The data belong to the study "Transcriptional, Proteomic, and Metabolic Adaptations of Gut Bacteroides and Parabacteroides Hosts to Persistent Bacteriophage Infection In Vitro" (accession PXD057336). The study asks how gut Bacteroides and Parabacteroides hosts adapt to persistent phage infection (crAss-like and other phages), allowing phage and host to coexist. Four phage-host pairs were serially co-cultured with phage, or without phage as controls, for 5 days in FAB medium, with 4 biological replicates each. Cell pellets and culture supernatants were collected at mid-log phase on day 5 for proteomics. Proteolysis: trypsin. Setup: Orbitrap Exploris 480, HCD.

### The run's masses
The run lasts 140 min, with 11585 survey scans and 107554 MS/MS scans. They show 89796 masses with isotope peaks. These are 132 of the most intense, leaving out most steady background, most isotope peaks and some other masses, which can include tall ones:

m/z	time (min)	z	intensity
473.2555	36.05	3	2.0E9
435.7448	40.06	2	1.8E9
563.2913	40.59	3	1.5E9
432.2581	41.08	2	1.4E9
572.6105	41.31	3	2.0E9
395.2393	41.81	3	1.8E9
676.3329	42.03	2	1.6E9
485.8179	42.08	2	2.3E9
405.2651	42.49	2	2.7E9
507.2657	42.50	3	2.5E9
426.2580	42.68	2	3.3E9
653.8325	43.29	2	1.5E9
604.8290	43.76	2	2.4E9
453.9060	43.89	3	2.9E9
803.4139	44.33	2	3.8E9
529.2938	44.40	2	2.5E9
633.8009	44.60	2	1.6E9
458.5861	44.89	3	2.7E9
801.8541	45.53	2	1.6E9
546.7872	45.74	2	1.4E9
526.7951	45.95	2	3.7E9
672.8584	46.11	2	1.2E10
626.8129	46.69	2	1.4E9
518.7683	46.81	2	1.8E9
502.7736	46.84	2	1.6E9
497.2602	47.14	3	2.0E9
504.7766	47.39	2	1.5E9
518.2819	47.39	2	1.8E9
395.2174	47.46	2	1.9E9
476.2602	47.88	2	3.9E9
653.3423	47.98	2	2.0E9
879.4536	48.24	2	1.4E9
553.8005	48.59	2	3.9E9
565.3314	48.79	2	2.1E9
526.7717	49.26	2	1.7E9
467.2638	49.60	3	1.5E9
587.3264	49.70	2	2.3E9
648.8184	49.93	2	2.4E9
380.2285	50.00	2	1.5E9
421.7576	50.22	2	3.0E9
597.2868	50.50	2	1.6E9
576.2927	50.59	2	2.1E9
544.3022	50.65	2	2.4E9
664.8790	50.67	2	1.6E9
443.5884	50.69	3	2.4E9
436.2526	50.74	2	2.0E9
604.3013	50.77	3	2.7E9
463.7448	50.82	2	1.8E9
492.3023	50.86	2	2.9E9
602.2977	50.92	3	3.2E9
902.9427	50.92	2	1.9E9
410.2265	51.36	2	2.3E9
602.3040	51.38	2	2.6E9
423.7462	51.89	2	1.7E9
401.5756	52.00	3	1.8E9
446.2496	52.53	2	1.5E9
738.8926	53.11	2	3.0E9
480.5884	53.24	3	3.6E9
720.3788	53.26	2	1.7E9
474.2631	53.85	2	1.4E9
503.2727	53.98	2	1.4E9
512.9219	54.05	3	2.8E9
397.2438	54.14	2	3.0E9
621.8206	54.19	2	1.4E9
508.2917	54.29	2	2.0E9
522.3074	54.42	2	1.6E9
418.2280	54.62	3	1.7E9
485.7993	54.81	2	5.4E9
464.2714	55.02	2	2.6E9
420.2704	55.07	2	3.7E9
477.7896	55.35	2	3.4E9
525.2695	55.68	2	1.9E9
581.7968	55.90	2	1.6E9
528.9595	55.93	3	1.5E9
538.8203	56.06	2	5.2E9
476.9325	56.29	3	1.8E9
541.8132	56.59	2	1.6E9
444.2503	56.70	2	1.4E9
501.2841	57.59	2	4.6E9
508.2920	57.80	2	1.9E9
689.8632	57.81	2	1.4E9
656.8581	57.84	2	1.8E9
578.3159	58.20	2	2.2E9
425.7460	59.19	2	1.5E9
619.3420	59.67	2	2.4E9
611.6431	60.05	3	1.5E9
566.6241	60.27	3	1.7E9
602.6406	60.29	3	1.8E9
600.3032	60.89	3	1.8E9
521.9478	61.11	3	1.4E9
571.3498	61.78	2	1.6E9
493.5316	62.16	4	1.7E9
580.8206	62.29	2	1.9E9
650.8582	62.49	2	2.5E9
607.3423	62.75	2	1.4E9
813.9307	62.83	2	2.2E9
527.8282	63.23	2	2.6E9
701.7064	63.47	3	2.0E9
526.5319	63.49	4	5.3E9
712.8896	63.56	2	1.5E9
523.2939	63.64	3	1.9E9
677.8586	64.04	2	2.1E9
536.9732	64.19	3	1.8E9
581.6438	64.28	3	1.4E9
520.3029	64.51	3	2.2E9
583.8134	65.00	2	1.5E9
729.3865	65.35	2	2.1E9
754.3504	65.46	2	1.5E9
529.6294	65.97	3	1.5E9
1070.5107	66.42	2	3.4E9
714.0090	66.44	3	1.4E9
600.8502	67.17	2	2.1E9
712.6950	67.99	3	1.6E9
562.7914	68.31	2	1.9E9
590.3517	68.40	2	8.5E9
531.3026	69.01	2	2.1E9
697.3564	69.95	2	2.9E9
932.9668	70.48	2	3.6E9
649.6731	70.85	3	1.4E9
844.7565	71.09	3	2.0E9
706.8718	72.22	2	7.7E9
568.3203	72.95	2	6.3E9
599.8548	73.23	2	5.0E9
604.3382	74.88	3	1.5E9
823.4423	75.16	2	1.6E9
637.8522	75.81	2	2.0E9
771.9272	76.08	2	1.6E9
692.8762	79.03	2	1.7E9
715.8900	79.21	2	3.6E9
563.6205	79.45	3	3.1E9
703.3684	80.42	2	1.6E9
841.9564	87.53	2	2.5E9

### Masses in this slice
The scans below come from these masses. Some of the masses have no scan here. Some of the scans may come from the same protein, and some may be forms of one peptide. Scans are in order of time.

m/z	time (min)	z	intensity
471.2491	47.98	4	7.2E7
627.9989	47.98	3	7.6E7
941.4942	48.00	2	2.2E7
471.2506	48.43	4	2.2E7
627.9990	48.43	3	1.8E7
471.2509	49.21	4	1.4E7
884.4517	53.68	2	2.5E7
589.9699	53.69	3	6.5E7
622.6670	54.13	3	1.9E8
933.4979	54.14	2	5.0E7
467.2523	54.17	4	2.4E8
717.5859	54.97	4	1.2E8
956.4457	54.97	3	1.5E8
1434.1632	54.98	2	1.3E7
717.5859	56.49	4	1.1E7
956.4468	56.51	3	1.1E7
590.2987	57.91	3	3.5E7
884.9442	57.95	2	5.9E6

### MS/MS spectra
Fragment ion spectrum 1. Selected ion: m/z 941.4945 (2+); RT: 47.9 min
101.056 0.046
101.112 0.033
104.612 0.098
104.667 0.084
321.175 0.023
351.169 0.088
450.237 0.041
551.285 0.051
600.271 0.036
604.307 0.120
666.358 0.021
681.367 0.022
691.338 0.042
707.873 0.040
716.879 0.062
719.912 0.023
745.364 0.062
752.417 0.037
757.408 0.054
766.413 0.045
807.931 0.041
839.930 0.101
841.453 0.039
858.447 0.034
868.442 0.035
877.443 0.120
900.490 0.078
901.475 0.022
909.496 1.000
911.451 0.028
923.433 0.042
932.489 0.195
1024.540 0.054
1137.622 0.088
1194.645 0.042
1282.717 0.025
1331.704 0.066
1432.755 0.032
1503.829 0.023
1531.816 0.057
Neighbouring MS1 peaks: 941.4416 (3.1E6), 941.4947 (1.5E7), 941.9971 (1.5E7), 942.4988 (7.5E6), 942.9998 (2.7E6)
Likeliest peptide: AENERPTLIIGHTVM[+15.9949]GK
Posterior probability: 99%
Protein: transketolase (DWZ32_19470, A0AB37M8F4, Bacteroides intestinalis)
Matched peaks: 351.169 is y3; 450.237 is y4; 551.285 is y5; 600.271 is b5; 666.358 is b12²⁺; 681.367 is y7-CH4SO; 707.873 is b13-H2O²⁺; 716.879 is b13²⁺; 719.912 is y13²⁺; 745.364 is y7; 757.408 is b14-H2O²⁺; 766.413 is b14²⁺; 839.930 is b15²⁺; 841.453 is y15²⁺; 858.447 is y8; 868.442 is b16²⁺; 909.496 is prec-CH4SO²⁺; 911.451 is b8; 932.489 is prec-H2O²⁺; 1024.540 is b9; 1137.622 is b10; 1194.645 is b11; 1282.717 is y12; 1331.704 is b12; 1432.755 is b13; 1503.829 is a14; 1531.816 is b14

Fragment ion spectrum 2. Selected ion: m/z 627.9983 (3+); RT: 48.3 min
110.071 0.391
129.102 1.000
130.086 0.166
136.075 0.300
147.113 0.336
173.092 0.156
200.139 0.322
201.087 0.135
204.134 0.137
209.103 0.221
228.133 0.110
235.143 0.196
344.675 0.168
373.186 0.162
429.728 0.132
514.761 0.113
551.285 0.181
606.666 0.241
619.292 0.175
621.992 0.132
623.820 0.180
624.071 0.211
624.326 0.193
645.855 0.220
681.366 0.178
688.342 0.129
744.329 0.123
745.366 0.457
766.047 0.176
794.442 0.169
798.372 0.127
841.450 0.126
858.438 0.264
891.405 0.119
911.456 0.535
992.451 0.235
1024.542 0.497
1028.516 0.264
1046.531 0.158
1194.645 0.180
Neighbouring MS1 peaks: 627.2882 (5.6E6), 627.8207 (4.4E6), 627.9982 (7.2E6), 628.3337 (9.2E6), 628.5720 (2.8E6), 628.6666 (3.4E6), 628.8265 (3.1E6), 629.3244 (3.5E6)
The same neutral mass as scan 1, at another charge and at about the same time. The peaks in common include that scan's b8, b9, b11, y5, y7 and y15²⁺.
Likeliest peptide: AENERPTLIIGHTVM[+15.9949]GK
Posterior probability: 99%
Protein: transketolase (DWZ32_19470, A0AB37M8F4, Bacteroides intestinalis)
Matched peaks: 110.071 is imm H; 129.102 is y1-H2O; 130.086 is y1-NH3; 147.113 is y1; 173.092 is a2; 201.087 is b2; 204.134 is y2; 344.675 is y6²⁺; 373.186 is y7²⁺; 429.728 is y8²⁺; 551.285 is y5; 606.666 is prec-CH4SO³⁺; 621.992 is prec-H2O³⁺; 681.366 is y7-CH4SO; 688.342 is y6; 745.366 is y7; 798.372 is b7; 841.450 is y15²⁺; 911.456 is b8; 1024.542 is b9; 1194.645 is b11

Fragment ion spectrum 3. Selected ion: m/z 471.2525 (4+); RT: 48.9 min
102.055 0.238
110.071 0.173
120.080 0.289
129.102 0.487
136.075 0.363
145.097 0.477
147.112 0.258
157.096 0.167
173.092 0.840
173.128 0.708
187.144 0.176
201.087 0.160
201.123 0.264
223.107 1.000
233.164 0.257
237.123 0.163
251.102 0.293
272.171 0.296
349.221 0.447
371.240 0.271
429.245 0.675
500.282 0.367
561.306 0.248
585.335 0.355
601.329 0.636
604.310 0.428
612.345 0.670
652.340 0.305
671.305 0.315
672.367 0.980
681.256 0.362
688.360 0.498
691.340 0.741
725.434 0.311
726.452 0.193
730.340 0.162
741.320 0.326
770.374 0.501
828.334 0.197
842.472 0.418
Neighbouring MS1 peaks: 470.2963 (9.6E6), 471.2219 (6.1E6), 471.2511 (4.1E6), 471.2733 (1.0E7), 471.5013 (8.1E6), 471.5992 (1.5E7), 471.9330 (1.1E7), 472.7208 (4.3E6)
Likeliest peptide: AENERPTLIIGHTVM[+15.9949]GK
Posterior probability: 60%
Protein: transketolase (DWZ32_19470, A0AB37M8F4, Bacteroides intestinalis), if the peptide is right
Matched peaks: 102.055 is imm E; 110.071 is imm H; 129.102 is y1-H2O; 147.112 is y1; 173.092 is a2; 201.087 is b2; 561.306 is y15³⁺; 604.310 is y16³⁺; 671.305 is y6-NH3
Further peaks fit a co-eluting peptide: VGISGVPGAGK/2 at m/z 471.27, with 157.096 is b2; 429.245 is y5; 585.335 is y7; 672.367 is y8; 842.472 is y10

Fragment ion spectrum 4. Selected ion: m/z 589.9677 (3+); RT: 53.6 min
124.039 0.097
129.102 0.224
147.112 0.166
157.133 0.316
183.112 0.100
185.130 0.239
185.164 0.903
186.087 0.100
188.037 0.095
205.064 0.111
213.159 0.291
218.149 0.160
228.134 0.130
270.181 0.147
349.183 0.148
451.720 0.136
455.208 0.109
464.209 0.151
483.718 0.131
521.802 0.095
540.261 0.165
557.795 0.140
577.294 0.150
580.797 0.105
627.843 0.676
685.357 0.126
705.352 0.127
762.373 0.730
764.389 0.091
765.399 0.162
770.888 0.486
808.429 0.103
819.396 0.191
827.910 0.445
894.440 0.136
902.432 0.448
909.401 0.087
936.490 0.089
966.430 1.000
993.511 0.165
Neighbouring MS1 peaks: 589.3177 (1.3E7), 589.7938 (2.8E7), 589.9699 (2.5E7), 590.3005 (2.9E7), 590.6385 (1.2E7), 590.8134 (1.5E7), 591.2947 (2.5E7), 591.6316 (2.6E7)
Likeliest peptide: INGNDPDAIRGALNEAK
Posterior probability: 90%
Protein: transketolase (DWZ32_19470, A0AB37M8F4, Bacteroides intestinalis)
Matched peaks: 129.102 is y1-H2O; 147.112 is y1; 218.149 is y2; 228.134 is b2; 521.802 is y10²⁺; 627.843 is y12²⁺; 685.357 is y13²⁺; 762.373 is y15-NH3²⁺; 770.888 is y15²⁺; 819.396 is y16-NH3²⁺; 827.910 is y16²⁺
Further peaks fit a co-eluting peptide: VIGM[+15.9949]GGALDSSR/2 at m/z 589.79, with 213.159 is b2; 270.181 is b3; 349.183 is y3; 464.209 is y4; 577.294 is y5; 705.352 is y7; 966.430 is y10

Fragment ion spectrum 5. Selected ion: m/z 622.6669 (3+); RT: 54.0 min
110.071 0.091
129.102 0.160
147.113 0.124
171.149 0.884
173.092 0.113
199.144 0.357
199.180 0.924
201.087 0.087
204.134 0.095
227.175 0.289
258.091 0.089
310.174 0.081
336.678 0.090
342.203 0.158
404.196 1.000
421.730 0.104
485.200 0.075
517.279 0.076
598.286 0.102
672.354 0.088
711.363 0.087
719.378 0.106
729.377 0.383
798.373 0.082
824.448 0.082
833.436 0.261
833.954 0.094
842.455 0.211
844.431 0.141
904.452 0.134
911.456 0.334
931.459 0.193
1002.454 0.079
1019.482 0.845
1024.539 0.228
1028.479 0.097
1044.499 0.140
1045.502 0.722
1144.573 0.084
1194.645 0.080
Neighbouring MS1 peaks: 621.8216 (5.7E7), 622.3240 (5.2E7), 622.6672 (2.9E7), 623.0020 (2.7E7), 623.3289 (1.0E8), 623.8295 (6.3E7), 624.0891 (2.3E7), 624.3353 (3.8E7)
Relative to scan 2, the neutral mass is about 15.99 Da lighter. The peaks in common include scan 2's b2, b7, b8, b9, b11, y1 and y2. Moved by the same mass, divided by the ion's charge: that scan's y6 to 672.354, y6²⁺ to 336.678, y7 to 729.377, y8²⁺ to 421.730.
Likeliest peptide: AENERPTLIIGHTVMGK
Posterior probability: 99%
Protein: transketolase (DWZ32_19470, A0AB37M8F4, Bacteroides intestinalis)
Matched peaks: 110.071 is imm H; 129.102 is y1-H2O; 147.113 is y1; 173.092 is a2; 201.087 is b2; 204.134 is y2; 336.678 is y6²⁺; 421.730 is y8²⁺; 517.279 is y5-H2O; 672.354 is y6; 711.363 is y7-H2O; 729.377 is y7; 798.373 is b7; 824.448 is y8-H2O; 842.455 is y8; 911.456 is b8; 1024.539 is b9; 1194.645 is b11
Further peaks fit a co-eluting peptide: LIDANTTIPC[+57.0215]K/2 at m/z 623.33, with 227.175 is b2; 342.203 is b3; 404.196 is y3; 719.378 is y6; 904.452 is y8; 1019.482 is y9

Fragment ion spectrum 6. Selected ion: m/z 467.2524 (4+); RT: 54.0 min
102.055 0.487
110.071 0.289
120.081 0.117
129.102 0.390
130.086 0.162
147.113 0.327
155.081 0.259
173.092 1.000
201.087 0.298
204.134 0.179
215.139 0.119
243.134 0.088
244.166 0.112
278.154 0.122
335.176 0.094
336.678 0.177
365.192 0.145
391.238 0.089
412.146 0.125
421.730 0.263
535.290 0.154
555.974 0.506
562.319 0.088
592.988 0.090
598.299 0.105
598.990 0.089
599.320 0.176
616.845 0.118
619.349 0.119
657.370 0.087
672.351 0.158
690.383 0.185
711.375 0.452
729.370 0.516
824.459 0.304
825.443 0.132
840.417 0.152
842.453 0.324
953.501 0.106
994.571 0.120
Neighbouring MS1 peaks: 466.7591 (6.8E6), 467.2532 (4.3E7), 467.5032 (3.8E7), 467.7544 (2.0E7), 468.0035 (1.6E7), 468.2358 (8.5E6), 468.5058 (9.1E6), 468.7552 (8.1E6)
Same neutral mass as scan 5, in a different charge state and at about the same time. Shared peaks include scan 5's b2, y1, y2, y6, y6²⁺, y7, y8 and y8²⁺.
Likeliest peptide: AENERPTLIIGHTVMGK
Posterior probability: 99%
Protein: transketolase (DWZ32_19470, A0AB37M8F4, Bacteroides intestinalis)
Matched peaks: 102.055 is imm E; 110.071 is imm H; 129.102 is y1-H2O; 130.086 is y1-NH3; 147.113 is y1; 173.092 is a2; 201.087 is b2; 204.134 is y2; 215.139 is internal-TL; 335.176 is y3; 336.678 is y6²⁺; 365.192 is y7²⁺; 421.730 is y8²⁺; 535.290 is y5; 555.974 is y15³⁺; 598.990 is y16³⁺; 599.320 is y16³⁺+i; 672.351 is y6; 729.370 is y7; 842.453 is y8

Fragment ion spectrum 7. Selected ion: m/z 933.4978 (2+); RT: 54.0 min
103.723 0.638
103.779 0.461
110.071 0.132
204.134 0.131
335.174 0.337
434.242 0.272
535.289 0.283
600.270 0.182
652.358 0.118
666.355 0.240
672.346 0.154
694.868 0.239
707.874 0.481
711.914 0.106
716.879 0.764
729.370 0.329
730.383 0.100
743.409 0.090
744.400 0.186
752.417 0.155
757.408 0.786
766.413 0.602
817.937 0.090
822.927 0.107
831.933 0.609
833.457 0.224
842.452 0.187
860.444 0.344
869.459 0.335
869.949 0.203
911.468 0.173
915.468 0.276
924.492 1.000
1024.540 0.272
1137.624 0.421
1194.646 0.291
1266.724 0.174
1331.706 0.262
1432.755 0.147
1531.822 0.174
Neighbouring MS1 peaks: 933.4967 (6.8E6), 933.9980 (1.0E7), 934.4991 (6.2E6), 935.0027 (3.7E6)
The same neutral mass as scan 6, at another charge and at about the same time. Recurring here: that scan's y2, y3, y5, y6, y7 and y8.
Likeliest peptide: AENERPTLIIGHTVMGK
Posterior probability: 99%
Protein: transketolase (DWZ32_19470, A0AB37M8F4, Bacteroides intestinalis)
Matched peaks: 110.071 is imm H; 204.134 is y2; 335.174 is y3; 434.242 is y4; 535.289 is y5; 600.270 is b5; 666.355 is b12²⁺; 672.346 is y6; 707.874 is b13-H2O²⁺; 711.914 is y13²⁺; 716.879 is b13²⁺; 729.370 is y7; 757.408 is b14-H2O²⁺; 766.413 is b14²⁺; 822.927 is b15-H2O²⁺; 831.933 is b15²⁺; 833.457 is y15²⁺; 842.452 is y8; 860.444 is b16²⁺; 924.492 is prec-H2O²⁺; 1024.540 is b9; 1137.624 is b10; 1194.646 is b11; 1266.724 is y12; 1331.706 is b12; 1432.755 is b13; 1531.822 is b14

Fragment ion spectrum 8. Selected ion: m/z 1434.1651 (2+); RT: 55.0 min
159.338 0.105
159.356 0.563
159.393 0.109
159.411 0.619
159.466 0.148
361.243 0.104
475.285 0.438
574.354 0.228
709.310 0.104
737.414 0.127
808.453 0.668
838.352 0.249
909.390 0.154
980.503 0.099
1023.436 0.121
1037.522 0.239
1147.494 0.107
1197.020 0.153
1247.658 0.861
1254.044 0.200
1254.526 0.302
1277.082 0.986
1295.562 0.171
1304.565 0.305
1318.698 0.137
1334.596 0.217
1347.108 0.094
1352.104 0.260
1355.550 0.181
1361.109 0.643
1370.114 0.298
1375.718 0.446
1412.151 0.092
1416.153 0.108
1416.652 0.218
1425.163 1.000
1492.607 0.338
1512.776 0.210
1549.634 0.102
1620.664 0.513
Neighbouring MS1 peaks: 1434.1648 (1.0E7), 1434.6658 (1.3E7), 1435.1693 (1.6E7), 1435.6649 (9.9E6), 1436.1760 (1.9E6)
Likeliest peptide: KADGSSYEANC[+57.0215]ATHGAPLGGDAYVNTIK
Posterior probability: 99%
Protein: transketolase (DWZ32_19470, A0AB37M8F4, Bacteroides intestinalis)
Matched peaks: 361.243 is y3; 475.285 is y4; 574.354 is y5; 709.310 is b7; 737.414 is y6; 808.453 is y7; 838.352 is b8; 909.390 is b9; 980.503 is y9; 1023.436 is b10; 1037.522 is y10; 1147.494 is b23²⁺; 1197.020 is b24²⁺; 1247.658 is y12; 1254.044 is b25²⁺; 1277.082 is y25²⁺; 1295.562 is b26-H2O²⁺; 1304.565 is b26²⁺; 1318.698 is y13; 1334.596 is y26²⁺; 1352.104 is b27-H2O²⁺; 1355.550 is b13; 1361.109 is b27²⁺; 1370.114 is y27²⁺; 1375.718 is y14; 1425.163 is prec-H2O²⁺; 1492.607 is b14; 1512.776 is y15; 1549.634 is b15; 1620.664 is b16

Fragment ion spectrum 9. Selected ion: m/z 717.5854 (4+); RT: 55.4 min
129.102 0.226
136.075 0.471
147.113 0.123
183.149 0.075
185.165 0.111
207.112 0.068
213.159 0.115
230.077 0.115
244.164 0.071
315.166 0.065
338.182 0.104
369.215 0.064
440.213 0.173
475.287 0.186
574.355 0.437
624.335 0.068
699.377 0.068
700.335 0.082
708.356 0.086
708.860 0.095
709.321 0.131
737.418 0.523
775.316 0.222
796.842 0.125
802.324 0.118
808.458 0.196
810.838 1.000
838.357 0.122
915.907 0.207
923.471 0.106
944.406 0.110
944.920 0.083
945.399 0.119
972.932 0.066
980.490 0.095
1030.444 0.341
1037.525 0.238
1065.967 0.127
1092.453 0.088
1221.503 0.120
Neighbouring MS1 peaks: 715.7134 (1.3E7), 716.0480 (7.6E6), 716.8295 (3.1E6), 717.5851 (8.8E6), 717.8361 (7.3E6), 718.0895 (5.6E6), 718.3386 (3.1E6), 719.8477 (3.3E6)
The same neutral mass as scan 8, at another charge and at about the same time. Recurring here: that scan's b7, b8, y4, y5, y6, y7 and y10.
Likeliest peptide: KADGSSYEANC[+57.0215]ATHGAPLGGDAYVNTIK
Posterior probability: 90%
Protein: transketolase (DWZ32_19470, A0AB37M8F4, Bacteroides intestinalis)
Matched peaks: 129.102 is y1-H2O; 136.075 is imm Y; 147.113 is y1; 230.077 is internal-GGD; 315.166 is b3; 369.215 is y6²⁺; 440.213 is internal-PLGGD; 475.287 is y4; 574.355 is y5; 624.335 is y12²⁺; 709.321 is b7; 737.418 is y6; 775.316 is b15²⁺; 802.324 is b16-NH3²⁺; 808.458 is y7; 810.838 is b16²⁺; 838.357 is b8; 915.907 is b18²⁺; 972.932 is b20²⁺; 1030.444 is b21²⁺; 1037.525 is y10; 1065.967 is b22²⁺

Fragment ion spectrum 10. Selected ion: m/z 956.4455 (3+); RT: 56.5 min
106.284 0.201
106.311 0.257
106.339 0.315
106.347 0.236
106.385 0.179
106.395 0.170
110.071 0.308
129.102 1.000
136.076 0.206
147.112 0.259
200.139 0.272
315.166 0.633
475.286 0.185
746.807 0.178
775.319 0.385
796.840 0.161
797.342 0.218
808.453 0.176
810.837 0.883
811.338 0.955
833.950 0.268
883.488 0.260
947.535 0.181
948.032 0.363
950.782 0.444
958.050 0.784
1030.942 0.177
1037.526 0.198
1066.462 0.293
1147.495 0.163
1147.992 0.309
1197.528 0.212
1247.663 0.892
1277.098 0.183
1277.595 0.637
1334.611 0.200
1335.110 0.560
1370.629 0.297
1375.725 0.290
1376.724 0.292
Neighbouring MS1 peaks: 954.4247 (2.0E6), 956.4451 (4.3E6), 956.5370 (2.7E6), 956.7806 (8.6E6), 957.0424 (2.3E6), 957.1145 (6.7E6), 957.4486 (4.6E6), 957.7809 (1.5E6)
Same neutral mass as scan 8, in a different charge state, but 2 min later. Shared peaks include scan 8's b23²⁺, y4, y7, y10, y12 and y14.
Likeliest peptide: KADGSSYEANC[+57.0215]ATHGAPLGGDAYVNTIK
Posterior probability: 90%
Protein: transketolase (DWZ32_19470, A0AB37M8F4, Bacteroides intestinalis)
Matched peaks: 110.071 is imm H; 129.102 is y1-H2O; 136.076 is imm Y; 147.112 is y1; 200.139 is b2; 315.166 is b3; 475.286 is y4; 746.807 is b14²⁺; 775.319 is b15²⁺; 808.453 is y7; 810.837 is b16²⁺; 811.338 is b16²⁺+i; 1037.526 is y10; 1147.495 is b23²⁺; 1147.992 is b23²⁺+i; 1247.663 is y12; 1375.725 is y14; 1376.724 is y14+i

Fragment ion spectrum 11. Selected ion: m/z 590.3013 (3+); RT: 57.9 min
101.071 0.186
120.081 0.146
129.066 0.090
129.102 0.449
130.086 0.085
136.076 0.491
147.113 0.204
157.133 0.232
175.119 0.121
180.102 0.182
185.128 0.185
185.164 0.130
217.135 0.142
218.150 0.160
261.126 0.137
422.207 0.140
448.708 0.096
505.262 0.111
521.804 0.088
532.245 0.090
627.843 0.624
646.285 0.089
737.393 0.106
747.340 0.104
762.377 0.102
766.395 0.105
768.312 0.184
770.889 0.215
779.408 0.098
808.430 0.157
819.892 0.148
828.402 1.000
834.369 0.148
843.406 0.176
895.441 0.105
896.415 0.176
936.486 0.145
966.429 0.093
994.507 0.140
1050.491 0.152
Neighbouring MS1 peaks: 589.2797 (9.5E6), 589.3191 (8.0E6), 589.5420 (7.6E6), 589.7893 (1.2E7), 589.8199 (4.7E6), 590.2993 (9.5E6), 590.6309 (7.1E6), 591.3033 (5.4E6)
Compared with scan 4, this peptide measures about 1.00 Da heavier. Shared peaks include that scan's y1, y2, y10²⁺, y12²⁺ and y15²⁺. Shifted by that mass, divided by the ion's charge: that scan's y16²⁺ to 828.402.
Likeliest peptide: IN[+0.9840]GNDPDAIRGALNEAK
Posterior probability: 90%
Protein: transketolase (DWZ32_19470, A0AB37M8F4, Bacteroides intestinalis)
Matched peaks: 129.102 is y1-H2O; 130.086 is y1-NH3; 147.113 is y1; 218.150 is y2; 521.804 is y10²⁺; 627.843 is y12²⁺; 762.377 is y15-NH3²⁺; 770.889 is y15²⁺; 819.892 is y16-NH3²⁺; 828.402 is y16²⁺; 1050.491 is b10-NH3

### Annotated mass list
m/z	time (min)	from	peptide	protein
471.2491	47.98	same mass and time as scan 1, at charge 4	AENERPTLIIGHTVM[+15.9949]GK	transketolase (A0AB37M8F4)
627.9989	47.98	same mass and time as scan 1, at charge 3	AENERPTLIIGHTVM[+15.9949]GK	transketolase (A0AB37M8F4)
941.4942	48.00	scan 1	AENERPTLIIGHTVM[+15.9949]GK	transketolase (A0AB37M8F4)
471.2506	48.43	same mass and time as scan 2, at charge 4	AENERPTLIIGHTVM[+15.9949]GK	transketolase (A0AB37M8F4)
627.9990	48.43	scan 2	AENERPTLIIGHTVM[+15.9949]GK	transketolase (A0AB37M8F4)
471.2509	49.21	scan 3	AENERPTLIIGHTVM[+15.9949]GK (uncertain)	transketolase (A0AB37M8F4), if the peptide is right
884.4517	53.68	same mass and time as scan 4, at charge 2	INGNDPDAIRGALNEAK	transketolase (A0AB37M8F4)
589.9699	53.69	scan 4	INGNDPDAIRGALNEAK	transketolase (A0AB37M8F4)
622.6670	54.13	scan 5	AENERPTLIIGHTVMGK	transketolase (A0AB37M8F4)
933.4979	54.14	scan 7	AENERPTLIIGHTVMGK	transketolase (A0AB37M8F4)
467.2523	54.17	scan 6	AENERPTLIIGHTVMGK	transketolase (A0AB37M8F4)
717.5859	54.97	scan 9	KADGSSYEANC[+57.0215]ATHGAPLGGDAYVNTIK	transketolase (A0AB37M8F4)
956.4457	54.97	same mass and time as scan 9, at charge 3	KADGSSYEANC[+57.0215]ATHGAPLGGDAYVNTIK	transketolase (A0AB37M8F4)
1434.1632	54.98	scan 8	KADGSSYEANC[+57.0215]ATHGAPLGGDAYVNTIK	transketolase (A0AB37M8F4)
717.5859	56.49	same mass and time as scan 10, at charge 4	KADGSSYEANC[+57.0215]ATHGAPLGGDAYVNTIK	transketolase (A0AB37M8F4)
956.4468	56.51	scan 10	KADGSSYEANC[+57.0215]ATHGAPLGGDAYVNTIK	transketolase (A0AB37M8F4)
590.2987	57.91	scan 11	IN[+0.9840]GNDPDAIRGALNEAK	transketolase (A0AB37M8F4)
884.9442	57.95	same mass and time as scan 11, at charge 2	IN[+0.9840]GNDPDAIRGALNEAK	transketolase (A0AB37M8F4)

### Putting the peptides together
- Scans 1, 2, 4, 5, 6, 7, 8, 9, 10 and 11: 3 peptides of transketolase (DWZ32_19470, A0AB37M8F4, Bacteroides intestinalis). These scans cover residues 213-246 and 250-277 of its 669 residues. Scan 3 may belong here too.